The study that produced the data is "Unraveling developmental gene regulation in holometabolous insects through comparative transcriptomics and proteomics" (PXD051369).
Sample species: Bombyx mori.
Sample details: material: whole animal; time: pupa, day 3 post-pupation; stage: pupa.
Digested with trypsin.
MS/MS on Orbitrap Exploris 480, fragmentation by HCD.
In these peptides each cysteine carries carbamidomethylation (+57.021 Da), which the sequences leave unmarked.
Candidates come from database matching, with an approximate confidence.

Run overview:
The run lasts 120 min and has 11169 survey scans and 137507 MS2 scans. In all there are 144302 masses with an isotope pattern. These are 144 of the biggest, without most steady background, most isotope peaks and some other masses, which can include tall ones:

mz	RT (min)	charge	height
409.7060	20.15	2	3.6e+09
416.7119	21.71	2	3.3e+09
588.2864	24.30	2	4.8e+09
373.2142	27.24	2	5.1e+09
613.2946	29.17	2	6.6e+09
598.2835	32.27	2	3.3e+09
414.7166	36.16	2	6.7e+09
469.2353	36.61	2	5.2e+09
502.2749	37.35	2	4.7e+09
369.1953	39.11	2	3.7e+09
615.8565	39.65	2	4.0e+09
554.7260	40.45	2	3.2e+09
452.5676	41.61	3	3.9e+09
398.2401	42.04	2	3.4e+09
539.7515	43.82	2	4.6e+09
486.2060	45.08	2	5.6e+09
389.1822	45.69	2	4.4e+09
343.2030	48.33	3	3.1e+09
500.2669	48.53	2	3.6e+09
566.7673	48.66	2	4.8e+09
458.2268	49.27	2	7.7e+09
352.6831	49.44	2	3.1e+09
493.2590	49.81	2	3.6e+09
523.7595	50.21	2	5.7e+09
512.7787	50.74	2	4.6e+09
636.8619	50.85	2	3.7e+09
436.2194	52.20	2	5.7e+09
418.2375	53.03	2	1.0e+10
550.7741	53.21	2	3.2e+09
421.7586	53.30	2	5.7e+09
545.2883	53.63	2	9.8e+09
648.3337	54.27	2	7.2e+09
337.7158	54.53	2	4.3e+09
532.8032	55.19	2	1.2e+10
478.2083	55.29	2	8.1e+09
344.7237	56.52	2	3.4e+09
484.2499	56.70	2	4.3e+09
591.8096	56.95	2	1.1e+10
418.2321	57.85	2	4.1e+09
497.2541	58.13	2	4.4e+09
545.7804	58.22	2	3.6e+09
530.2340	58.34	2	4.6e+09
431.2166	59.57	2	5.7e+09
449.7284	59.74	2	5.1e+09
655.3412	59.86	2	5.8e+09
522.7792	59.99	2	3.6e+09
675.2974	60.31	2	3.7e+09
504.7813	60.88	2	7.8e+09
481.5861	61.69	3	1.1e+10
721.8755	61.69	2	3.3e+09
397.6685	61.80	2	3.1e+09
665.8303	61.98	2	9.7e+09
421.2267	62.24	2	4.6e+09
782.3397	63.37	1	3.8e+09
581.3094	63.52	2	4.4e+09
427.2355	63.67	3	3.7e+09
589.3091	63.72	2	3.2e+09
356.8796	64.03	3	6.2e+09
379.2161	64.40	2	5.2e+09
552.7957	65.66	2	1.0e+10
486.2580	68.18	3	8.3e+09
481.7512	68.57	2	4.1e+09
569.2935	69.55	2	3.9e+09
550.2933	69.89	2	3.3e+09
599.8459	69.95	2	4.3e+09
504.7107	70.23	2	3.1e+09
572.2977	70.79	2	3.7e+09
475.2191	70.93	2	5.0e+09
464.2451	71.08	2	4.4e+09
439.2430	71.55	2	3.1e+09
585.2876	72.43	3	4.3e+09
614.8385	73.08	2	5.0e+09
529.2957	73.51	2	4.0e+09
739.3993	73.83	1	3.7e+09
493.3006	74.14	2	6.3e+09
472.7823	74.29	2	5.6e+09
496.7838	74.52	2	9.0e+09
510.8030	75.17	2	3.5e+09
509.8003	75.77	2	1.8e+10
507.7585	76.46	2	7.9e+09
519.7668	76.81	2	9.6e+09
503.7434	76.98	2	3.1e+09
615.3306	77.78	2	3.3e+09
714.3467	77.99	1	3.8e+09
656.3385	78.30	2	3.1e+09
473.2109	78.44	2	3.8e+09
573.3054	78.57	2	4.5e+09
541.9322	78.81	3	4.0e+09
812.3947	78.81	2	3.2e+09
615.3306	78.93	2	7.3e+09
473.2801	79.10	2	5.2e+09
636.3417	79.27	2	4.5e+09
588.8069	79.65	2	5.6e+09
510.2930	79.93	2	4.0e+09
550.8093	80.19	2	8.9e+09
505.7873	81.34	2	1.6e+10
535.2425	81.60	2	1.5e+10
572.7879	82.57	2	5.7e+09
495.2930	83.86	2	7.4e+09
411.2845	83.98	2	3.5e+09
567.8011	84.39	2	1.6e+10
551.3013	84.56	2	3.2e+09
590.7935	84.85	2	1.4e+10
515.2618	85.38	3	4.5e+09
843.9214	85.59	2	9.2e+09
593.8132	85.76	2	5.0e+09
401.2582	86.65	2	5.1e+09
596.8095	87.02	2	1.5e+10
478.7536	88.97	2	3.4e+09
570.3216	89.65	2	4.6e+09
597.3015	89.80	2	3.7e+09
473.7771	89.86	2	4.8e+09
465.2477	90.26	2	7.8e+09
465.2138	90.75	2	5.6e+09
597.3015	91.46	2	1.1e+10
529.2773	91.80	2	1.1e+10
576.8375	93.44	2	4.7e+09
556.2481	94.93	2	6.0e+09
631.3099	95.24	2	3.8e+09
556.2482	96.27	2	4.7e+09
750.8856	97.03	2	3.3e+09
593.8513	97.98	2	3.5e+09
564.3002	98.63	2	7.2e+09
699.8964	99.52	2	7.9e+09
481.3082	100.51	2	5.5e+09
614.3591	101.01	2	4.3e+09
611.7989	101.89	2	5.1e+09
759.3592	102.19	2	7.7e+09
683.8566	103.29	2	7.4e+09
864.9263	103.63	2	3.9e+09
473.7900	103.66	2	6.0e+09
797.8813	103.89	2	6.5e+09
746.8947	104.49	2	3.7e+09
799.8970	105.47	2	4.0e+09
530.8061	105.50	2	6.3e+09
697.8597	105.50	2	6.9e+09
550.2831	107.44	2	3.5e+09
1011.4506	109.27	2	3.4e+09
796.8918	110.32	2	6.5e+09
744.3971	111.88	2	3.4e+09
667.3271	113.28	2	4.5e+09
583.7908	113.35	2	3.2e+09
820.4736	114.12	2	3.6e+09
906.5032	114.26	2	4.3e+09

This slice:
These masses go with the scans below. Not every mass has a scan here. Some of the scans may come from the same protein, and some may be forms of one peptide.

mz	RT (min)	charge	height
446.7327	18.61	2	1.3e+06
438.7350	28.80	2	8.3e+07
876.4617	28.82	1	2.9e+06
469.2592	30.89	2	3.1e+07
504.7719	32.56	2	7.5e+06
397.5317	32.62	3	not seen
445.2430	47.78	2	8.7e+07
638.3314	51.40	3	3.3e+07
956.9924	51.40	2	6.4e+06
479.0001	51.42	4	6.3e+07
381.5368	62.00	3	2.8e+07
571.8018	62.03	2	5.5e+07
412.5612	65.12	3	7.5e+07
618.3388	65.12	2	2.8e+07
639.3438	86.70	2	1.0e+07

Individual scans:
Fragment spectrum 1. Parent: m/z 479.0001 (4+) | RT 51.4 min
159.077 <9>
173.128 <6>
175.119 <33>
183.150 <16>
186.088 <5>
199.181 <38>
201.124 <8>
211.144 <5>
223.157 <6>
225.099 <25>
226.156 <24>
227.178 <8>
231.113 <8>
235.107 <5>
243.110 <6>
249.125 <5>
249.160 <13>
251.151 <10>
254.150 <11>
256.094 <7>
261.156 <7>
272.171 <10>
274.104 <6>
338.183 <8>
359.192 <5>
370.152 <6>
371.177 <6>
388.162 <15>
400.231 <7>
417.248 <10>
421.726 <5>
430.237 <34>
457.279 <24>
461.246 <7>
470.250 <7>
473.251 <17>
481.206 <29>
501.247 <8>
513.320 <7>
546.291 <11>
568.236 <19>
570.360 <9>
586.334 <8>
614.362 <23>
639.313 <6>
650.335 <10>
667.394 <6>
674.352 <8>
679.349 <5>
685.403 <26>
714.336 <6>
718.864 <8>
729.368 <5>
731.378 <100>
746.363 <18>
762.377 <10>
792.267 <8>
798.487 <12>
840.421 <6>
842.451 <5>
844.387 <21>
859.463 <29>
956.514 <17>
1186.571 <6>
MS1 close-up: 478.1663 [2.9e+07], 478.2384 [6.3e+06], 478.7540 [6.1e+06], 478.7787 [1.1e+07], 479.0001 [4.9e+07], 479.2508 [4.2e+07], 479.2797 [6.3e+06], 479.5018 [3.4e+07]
Proposed peptide: ILYSHLDDPKGQEIER, probability 0.99
Fragment assignments: 175.119: y1 +R, 417.248: y3 +IE, 546.291: y4 +E, 674.352: y5 +Q, 731.378: y6 +G, 859.463: y7 +K, 430.237: y7^2, 956.514: y8 +P, 1186.571: y10 +DD, 650.335: y11^2 +L, 718.864: y12^2 +H, 762.377: y13^2 +S, 227.178: b2 +IL, 842.451: b7, 421.726: b7^2, 714.336: y6-NH3, 470.250: y8-NH3^2, 199.181: a2, 186.088: GQ internal, 223.157: HL-CO internal, 225.099: SH internal, 226.156: PK internal, 251.151: HL internal, 338.183: SHL internal, 370.152: YSH-H2O internal, 388.162: YSH internal, 481.206: HLDD internal, 501.247: LYSH internal

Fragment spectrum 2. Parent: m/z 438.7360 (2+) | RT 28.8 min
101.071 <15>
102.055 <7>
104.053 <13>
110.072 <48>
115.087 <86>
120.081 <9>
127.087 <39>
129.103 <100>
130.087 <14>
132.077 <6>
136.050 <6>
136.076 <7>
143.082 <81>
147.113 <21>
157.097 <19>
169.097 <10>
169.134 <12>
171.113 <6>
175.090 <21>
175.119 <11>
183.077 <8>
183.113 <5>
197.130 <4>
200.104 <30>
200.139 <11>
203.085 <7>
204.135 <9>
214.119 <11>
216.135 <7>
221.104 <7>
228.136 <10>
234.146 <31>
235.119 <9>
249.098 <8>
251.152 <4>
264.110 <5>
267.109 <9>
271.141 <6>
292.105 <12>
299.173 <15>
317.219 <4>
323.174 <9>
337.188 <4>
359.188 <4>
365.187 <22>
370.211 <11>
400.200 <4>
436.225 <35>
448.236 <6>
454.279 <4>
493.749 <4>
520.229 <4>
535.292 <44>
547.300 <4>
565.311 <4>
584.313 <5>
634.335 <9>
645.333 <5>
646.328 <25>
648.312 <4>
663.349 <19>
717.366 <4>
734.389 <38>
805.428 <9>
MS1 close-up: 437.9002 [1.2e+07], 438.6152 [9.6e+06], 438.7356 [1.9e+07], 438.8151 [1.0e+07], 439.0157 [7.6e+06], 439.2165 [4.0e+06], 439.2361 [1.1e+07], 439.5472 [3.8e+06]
Proposed peptide: AAAQVAMSK, probability 0.99
Fragment assignments: 147.113: y1 +K, 234.146: y2 +S, 365.187: y3 +M, 436.225: y4 +A, 535.292: y5 +V, 663.349: y6 +Q, 734.389: y7 +A, 805.428: y8 +A, 143.082: b2 +AA, 214.119: b3 +A, 129.103: y1-H2O, 130.087: y1-NH3, 216.135: y2-H2O, 646.328: y6-NH3, 323.174: y6-H2O^2, 717.366: y7-NH3, 359.188: y7-NH3^2, 115.087: a2, 171.113: VA internal, 175.090: AM-CO internal, 200.104: AQ internal, 200.139: QV-CO internal, 203.085: AM internal, 228.136: QV internal, 271.141: AAQ internal, 299.173: AQV internal, 370.211: AAQV internal, 101.071: imm. Q, 104.053: imm. M

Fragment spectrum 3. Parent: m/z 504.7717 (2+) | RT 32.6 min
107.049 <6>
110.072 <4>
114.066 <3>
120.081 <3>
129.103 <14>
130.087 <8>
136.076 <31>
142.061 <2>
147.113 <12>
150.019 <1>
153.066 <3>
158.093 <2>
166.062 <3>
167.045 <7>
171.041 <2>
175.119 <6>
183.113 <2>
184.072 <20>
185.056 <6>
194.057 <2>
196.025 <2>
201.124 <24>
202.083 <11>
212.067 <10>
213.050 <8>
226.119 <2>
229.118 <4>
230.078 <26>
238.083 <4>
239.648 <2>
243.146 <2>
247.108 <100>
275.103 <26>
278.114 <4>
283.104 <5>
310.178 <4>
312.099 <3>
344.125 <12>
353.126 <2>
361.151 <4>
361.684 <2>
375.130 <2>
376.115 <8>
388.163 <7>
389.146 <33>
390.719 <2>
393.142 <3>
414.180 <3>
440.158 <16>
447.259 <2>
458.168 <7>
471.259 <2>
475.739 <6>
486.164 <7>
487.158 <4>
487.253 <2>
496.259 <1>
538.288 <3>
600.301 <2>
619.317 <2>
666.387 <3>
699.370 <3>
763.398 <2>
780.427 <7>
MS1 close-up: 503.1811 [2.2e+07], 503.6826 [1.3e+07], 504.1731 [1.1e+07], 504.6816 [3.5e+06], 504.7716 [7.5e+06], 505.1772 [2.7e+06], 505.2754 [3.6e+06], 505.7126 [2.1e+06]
Proposed peptide: DLNKEVYK, probability 0.99
Fragment assignments: 147.113: y1 +K, 310.178: y2 +Y, 538.288: y4 +EV, 666.387: y5 +K, 780.427: y6 +N, 390.719: y6^2, 447.259: y7^2 +L, 229.118: b2 +DL, 471.259: b4 +NK, 600.301: b5 +E, 699.370: b6 +V, 129.103: y1-H2O, 130.087: y1-NH3, 763.398: y6-NH3, 201.124: a2, 496.259: precursor-NH3^2, 136.076: imm. Y

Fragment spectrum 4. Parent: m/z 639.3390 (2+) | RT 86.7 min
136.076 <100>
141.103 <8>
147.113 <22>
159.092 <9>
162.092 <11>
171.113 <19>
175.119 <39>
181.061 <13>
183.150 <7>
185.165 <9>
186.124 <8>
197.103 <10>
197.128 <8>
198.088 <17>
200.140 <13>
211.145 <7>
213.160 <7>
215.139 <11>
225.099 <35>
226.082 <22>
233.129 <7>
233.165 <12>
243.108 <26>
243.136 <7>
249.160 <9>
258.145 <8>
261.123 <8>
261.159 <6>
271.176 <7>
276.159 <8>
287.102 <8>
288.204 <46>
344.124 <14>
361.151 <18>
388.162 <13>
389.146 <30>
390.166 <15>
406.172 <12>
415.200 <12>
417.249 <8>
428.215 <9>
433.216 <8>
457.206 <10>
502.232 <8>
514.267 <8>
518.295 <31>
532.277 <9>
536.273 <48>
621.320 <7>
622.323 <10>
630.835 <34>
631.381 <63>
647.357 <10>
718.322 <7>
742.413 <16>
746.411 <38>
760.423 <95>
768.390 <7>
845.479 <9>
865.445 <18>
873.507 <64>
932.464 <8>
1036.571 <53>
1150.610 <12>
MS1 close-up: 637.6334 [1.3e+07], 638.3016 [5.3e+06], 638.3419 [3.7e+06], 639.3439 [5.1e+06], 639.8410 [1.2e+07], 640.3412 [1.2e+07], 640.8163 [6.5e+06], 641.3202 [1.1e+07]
Proposed peptide: (+42.01)-FDKVPLPYEK, probability 0.55; else FDK(+42.01)VPLPYEK, probability 0.05; else something else, probability 0.40
The fragments leave the site open.
Fragment assignments, taking the likeliest candidate: 147.113: y1 +K, 276.159: y2 +E, 536.273: y4 +PY, 746.411: y6 +PL, 845.479: y7 +V, 532.277: b4, 742.413: b6 +PL, 258.145: y2-H2O, 287.102: b2-H2O, 415.200: b3-H2O, 514.267: b4-H2O, 162.092: a1, 630.835: precursor-NH3^2, 390.166: PYE internal, 136.076: imm. Y

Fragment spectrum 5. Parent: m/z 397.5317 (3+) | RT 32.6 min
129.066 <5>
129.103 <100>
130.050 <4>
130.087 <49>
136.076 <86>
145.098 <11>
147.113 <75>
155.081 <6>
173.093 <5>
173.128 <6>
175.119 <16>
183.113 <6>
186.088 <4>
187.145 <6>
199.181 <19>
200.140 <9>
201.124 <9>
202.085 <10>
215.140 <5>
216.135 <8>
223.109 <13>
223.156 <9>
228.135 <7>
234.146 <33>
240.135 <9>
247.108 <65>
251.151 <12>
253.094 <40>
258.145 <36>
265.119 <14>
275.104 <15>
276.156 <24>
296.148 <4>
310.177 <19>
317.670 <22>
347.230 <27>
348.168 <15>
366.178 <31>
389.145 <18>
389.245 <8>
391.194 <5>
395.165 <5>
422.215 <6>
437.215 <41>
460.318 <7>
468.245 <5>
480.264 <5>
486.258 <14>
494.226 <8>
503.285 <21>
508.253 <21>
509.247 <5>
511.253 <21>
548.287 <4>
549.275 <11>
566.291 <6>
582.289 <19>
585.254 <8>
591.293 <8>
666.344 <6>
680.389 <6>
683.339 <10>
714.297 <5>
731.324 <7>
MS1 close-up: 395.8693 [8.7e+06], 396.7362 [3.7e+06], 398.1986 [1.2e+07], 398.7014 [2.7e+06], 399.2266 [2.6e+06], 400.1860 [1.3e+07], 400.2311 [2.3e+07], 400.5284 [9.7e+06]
Proposed peptide: HDIAATANSYK, probability 0.99
Fragment assignments: 147.113: y1 +K, 310.177: y2 +Y, 511.253: y4 +NS, 582.289: y5 +A, 683.339: y6 +T, 253.094: b2 +HD, 366.178: b3 +I, 437.215: b4 +A, 508.253: b5 +A, 129.103: y1-H2O, 130.087: y1-NH3, 494.226: y4-NH3, 348.168: b3-H2O, 591.293: b6-H2O, 296.148: b6-H2O^2, 145.098: AT-CO internal, 155.081: AT-H2O internal, 173.093: AT internal, 186.088: AN internal, 202.085: NS internal, 136.076: imm. Y

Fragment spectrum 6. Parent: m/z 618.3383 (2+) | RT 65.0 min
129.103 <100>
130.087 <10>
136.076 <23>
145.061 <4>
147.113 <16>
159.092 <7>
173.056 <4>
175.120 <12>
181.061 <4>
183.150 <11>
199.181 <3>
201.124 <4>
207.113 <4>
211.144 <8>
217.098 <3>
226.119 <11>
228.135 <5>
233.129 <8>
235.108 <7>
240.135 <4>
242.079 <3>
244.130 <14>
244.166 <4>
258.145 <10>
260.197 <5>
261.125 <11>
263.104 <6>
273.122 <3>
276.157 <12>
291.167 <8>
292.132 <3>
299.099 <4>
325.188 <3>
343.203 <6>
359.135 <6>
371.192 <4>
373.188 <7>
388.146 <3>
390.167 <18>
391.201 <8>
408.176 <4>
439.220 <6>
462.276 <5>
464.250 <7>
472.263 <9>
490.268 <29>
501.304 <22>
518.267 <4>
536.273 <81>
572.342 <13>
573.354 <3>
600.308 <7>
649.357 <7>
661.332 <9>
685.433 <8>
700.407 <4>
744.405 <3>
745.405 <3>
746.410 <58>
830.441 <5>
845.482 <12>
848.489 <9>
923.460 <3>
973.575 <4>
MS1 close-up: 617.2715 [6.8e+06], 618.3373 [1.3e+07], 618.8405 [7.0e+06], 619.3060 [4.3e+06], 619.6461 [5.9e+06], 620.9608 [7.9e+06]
Proposed peptide: FDKVPLPYEK, probability 0.99
Fragment assignments: 147.113: y1 +K, 276.157: y2 +E, 439.220: y3 +Y, 536.273: y4 +P, 649.357: y5 +L, 746.410: y6 +P, 845.482: y7 +V, 973.575: y8 +K, 263.104: b2 +FD, 391.201: b3 +K, 490.268: b4 +V, 700.407: b6 +PL, 129.103: y1-H2O, 130.087: y1-NH3, 258.145: y2-H2O, 518.267: y4-H2O, 373.188: b3-H2O, 235.108: a2, 462.276: a4, 183.150: PL-CO internal, 211.144: PL internal, 233.129: PY-CO internal, 244.130: DK internal, 261.125: PY internal, 390.167: PYE internal, 600.308: PLPYE internal, 136.076: imm. Y
Looks chimeric with: DGSGAYLAPIGSK [z=2] - 173.056: b2, 291.167: y3, 388.146: b5, 501.304: y5, 572.342: y6, 848.489: y8

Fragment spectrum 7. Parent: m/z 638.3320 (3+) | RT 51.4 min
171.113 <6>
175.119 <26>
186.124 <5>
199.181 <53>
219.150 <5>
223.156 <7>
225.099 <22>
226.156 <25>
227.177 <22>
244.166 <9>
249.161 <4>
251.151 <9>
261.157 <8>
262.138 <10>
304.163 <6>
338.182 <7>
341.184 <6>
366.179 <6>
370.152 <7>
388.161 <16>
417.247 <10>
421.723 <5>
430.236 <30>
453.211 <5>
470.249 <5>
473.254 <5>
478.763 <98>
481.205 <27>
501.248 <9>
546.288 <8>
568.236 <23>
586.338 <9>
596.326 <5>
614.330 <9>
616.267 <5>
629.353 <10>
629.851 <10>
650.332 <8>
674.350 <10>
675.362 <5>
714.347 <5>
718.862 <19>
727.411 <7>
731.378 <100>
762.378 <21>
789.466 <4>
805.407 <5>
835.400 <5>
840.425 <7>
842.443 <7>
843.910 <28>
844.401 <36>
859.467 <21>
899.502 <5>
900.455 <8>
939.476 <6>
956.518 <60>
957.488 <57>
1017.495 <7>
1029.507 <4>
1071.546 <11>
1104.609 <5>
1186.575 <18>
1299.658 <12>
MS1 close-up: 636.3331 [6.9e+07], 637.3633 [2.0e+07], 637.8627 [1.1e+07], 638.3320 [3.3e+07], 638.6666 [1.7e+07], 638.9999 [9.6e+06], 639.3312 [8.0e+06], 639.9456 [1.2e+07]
The same neutral mass as scan 1, at another charge and at about the same time. The peaks in common include scan 1's y6, y7, y7^2, y8, y10, y11^2, y12^2 and y13^2.
Proposed peptide: ILYSHLDDPKGQEIER, probability 0.99
Fragment assignments: 175.119: y1 +R, 304.163: y2 +E, 417.247: y3 +I, 546.288: y4 +E, 674.350: y5 +Q, 731.378: y6 +G, 859.467: y7 +K, 430.236: y7^2, 956.518: y8 +P, 478.763: y8^2, 1071.546: y9 +D, 1186.575: y10 +D, 1299.658: y11 +L, 650.332: y11^2, 718.862: y12^2 +H, 762.378: y13^2 +S, 843.910: y14^2 +Y, 900.455: y15^2 +L, 227.177: b2 +IL, 614.330: b5 +YSH, 727.411: b6 +L, 842.443: b7 +D, 421.723: b7^2, 714.347: y6-NH3, 470.249: y8-NH3^2, 835.400: y14-NH3^2, 596.326: b5-H2O, 199.181: a2, 586.338: a5, 186.124: KG internal, 223.156: HL-CO internal, 225.099: SH internal, 226.156: PK internal, 251.151: HL internal, 338.182: SHL internal, 341.184: DPK internal, 366.179: HLD internal, 370.152: YSH-H2O internal, 388.161: YSH internal, 453.211: SHLD internal, 481.205: HLDD internal, 501.248: LYSH internal

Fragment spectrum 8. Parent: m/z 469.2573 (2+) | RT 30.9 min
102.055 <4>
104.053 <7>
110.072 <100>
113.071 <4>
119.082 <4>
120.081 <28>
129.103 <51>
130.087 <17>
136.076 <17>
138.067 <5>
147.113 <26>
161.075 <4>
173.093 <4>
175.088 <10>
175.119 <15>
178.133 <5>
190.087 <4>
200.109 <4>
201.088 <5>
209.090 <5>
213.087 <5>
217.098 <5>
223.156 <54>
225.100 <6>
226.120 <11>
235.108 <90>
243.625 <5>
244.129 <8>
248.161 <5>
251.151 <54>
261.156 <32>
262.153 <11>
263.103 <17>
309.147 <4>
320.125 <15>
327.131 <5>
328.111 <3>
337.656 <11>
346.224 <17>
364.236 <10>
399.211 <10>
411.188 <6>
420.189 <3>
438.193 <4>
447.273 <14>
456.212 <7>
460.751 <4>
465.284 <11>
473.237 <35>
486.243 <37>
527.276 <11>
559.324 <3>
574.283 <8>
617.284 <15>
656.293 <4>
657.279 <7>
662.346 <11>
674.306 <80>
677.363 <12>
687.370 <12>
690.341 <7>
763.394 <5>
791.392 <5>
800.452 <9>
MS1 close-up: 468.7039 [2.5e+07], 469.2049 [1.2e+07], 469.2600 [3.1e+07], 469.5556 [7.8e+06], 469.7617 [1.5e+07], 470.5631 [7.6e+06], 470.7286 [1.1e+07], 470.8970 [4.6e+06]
Proposed peptide: HLLTPDNK, probability 0.99
Fragment assignments: 147.113: y1 +K, 261.156: y2 +N, 473.237: y4 +PD, 574.283: y5 +T, 687.370: y6 +L, 800.452: y7 +L, 251.151: b2 +HL, 364.236: b3 +L, 465.284: b4 +T, 677.363: b6 +PD, 129.103: y1-H2O, 130.087: y1-NH3, 244.129: y2-NH3, 456.212: y4-NH3, 346.224: b3-H2O, 447.273: b4-H2O, 223.156: a2, 460.751: precursor-NH3^2, 213.087: PD internal, 327.131: PDN internal, 110.072: imm. H
Looks chimeric with: DFGMSHSR [z=2] - 175.119: y1, 262.153: y2, 263.103: b2, 320.125: b3, 399.211: y3, 486.243: y4, 617.284: y5, 674.306: y6

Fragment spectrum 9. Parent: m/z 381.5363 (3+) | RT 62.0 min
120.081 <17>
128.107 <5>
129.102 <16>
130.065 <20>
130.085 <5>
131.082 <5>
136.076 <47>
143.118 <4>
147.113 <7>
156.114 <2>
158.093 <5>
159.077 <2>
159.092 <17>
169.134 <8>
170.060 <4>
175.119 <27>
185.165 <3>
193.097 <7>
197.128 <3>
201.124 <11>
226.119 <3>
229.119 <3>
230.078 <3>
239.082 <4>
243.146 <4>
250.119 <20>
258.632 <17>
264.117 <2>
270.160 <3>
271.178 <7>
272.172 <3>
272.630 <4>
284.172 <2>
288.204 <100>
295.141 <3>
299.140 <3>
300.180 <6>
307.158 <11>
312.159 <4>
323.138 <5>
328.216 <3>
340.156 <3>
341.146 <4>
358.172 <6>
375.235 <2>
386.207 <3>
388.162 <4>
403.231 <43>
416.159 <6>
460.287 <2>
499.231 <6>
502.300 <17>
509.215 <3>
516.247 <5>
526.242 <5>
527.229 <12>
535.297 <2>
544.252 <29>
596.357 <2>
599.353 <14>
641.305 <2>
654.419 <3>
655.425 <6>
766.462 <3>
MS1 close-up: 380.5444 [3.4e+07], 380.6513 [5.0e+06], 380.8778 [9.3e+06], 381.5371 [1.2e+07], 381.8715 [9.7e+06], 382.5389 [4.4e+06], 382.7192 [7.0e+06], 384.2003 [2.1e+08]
Proposed peptide: KNDWPVDIR, probability 0.99
Fragment assignments: 175.119: y1 +R, 288.204: y2 +I, 403.231: y3 +D, 502.300: y4 +V, 599.353: y5 +P, 300.180: y5^2, 243.146: b2 +KN, 358.172: b3 +D, 544.252: b4 +W, 272.630: b4^2, 641.305: b5 +P, 158.093: y1-NH3, 271.178: y2-NH3, 386.207: y3-NH3, 226.119: b2-NH3, 341.146: b3-NH3, 526.242: b4-H2O, 527.229: b4-NH3, 264.117: b4-NH3^2, 169.134: PV-CO internal, 197.128: PV internal, 201.124: DI-CO internal, 229.119: DI internal, 230.078: ND internal, 312.159: PVD internal, 416.159: NDW internal, 159.092: imm. W

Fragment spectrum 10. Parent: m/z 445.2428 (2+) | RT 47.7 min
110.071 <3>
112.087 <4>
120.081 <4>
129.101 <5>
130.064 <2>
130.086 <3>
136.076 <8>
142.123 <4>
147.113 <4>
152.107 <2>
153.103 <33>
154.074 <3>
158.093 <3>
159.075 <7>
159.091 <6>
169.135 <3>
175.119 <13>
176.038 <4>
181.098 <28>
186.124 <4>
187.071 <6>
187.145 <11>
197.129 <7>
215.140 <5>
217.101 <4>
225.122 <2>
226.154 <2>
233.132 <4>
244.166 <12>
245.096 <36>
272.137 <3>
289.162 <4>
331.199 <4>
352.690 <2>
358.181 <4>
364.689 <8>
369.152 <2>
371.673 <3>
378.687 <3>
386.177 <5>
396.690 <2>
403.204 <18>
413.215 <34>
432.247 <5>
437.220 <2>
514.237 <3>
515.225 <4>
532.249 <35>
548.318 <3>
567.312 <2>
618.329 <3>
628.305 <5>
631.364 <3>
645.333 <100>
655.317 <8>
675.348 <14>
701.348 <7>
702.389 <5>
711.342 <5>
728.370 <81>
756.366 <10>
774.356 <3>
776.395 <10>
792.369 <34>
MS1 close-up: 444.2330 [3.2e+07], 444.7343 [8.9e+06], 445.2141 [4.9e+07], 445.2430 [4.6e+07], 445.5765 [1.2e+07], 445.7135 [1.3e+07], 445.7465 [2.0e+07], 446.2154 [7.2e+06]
Proposed peptide: LTGWTSPK, probability 0.90
Fragment assignments: 147.113: y1 +K, 244.166: y2 +P, 331.199: y3 +S, 432.247: y4 +T, 618.329: y5 +W, 675.348: y6 +G, 776.395: y7 +T, 215.140: b2 +LT, 129.101: y1-H2O, 130.086: y1-NH3, 226.154: y2-H2O, 197.129: b2-H2O, 187.145: a2, 159.091: imm. W

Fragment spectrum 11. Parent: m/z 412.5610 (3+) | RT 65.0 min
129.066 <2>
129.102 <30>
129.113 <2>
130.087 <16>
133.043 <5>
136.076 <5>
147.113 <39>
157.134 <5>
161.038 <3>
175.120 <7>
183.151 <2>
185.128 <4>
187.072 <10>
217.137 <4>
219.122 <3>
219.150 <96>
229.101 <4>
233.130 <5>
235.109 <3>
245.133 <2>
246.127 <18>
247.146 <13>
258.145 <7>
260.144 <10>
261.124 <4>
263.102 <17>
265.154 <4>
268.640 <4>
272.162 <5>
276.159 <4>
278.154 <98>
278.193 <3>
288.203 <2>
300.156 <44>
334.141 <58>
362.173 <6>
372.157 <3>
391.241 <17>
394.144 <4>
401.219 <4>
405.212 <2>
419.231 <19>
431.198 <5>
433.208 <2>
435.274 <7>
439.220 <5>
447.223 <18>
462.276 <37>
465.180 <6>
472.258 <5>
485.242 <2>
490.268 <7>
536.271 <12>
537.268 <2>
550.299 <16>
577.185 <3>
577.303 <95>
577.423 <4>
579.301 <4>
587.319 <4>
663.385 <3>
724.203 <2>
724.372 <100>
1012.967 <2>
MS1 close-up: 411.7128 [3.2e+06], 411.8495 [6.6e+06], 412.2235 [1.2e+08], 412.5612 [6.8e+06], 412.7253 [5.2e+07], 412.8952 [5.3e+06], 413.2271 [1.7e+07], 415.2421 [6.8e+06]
The same neutral mass as scan 6, in a different charge state and at about the same time. Recurring here: that scan's b2, b4, y1, y2, y3 and y4.
Proposed peptide: FDKVPLPYEK, probability 0.90
Fragment assignments: 147.113: y1 +K, 276.159: y2 +E, 439.220: y3 +Y, 536.271: y4 +P, 268.640: y4^2, 263.102: b2 +FD, 490.268: b4 +KV, 587.319: b5 +P, 129.102: y1-H2O, 130.087: y1-NH3, 258.145: y2-H2O, 472.258: b4-H2O, 235.109: a2, 462.276: a4, 136.076: imm. Y

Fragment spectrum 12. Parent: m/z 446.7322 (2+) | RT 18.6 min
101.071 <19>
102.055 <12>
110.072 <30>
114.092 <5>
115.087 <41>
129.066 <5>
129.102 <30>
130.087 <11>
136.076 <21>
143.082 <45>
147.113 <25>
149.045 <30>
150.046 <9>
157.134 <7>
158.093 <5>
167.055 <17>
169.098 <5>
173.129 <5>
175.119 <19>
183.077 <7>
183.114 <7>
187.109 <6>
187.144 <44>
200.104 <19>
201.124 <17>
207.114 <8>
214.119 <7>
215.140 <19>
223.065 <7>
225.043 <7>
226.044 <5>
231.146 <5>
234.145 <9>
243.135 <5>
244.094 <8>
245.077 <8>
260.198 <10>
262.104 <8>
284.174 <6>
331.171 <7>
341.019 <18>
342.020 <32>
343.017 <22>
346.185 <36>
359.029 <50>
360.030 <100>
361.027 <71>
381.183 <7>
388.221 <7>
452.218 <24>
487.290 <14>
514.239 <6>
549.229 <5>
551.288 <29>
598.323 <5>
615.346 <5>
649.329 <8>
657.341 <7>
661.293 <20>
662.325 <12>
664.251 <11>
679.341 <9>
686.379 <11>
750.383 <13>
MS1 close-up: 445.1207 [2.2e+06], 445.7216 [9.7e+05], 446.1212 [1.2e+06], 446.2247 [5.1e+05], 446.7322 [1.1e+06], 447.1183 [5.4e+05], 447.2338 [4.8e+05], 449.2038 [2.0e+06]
Against scan 2, the neutral mass is about 15.99 Da heavier. Shared peaks include that scan's b2, b3, y1 and y2. Moved by the same mass: scan 2's y3 to 381.183, y4 to 452.218, y5 to 551.288, y6 to 679.341, y7 to 750.383.
Proposed peptide: AAAQVAM(+15.99)SK, probability 0.99
Fragment assignments: 147.113: y1 +K, 234.145: y2 +S, 381.183: y3 +M(+15.99), 452.218: y4 +A, 551.288: y5 +V, 679.341: y6 +Q, 750.383: y7 +A, 143.082: b2 +AA, 214.119: b3 +A, 129.102: y1-H2O, 130.087: y1-NH3, 388.221: y4-CH4SO, 487.290: y5-CH4SO, 615.346: y6-CH4SO, 662.325: y6-NH3, 331.171: y6-H2O^2, 115.087: a2, 101.071: imm. Q

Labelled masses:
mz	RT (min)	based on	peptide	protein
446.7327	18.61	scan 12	AAAQVAM(+15.99)SK	Aconitate hydratase, mitochondrial (A0A8R1WL36)
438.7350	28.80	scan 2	AAAQVAMSK	Aconitate hydratase, mitochondrial (A0A8R1WL36)
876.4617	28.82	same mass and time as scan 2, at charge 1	AAAQVAMSK	Aconitate hydratase, mitochondrial (A0A8R1WL36)
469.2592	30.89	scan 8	HLLTPDNK	Aconitate hydratase, mitochondrial (A0A8R1WL36)
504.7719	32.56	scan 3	DLNKEVYK	Aconitate hydratase, mitochondrial (A0A8R1WL36)
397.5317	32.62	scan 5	HDIAATANSYK	Aconitate hydratase, mitochondrial (A0A8R1WL36)
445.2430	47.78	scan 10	LTGWTSPK	Aconitate hydratase, mitochondrial (A0A8R1WL36)
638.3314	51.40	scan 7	ILYSHLDDPKGQEIER	Aconitate hydratase, mitochondrial (A0A8R1WL36)
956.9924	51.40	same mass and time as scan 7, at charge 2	ILYSHLDDPKGQEIER	Aconitate hydratase, mitochondrial (A0A8R1WL36)
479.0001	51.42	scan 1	ILYSHLDDPKGQEIER	Aconitate hydratase, mitochondrial (A0A8R1WL36)
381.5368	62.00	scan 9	KNDWPVDIR	Aconitate hydratase, mitochondrial (A0A8R1WL36)
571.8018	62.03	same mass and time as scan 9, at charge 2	KNDWPVDIR	Aconitate hydratase, mitochondrial (A0A8R1WL36)
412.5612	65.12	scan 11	FDKVPLPYEK	Aconitate hydratase, mitochondrial (A0A8R1WL36)
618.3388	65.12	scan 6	FDKVPLPYEK	Aconitate hydratase, mitochondrial (A0A8R1WL36)
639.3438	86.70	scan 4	(+42.01)-FDKVPLPYEK (uncertain)	Aconitate hydratase, mitochondrial (A0A8R1WL36), if the peptide is right

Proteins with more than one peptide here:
- Scans 1, 2, 3, 5, 6, 7, 8, 9, 10, 11 and 12: 8 peptides of Aconitate hydratase, mitochondrial (A0A8R1WL36). These scans cover residues 35-53, 75-90, 151-158, 244-251, 319-337 and 376-384 of its 788 residues. Scan 4 may belong here too.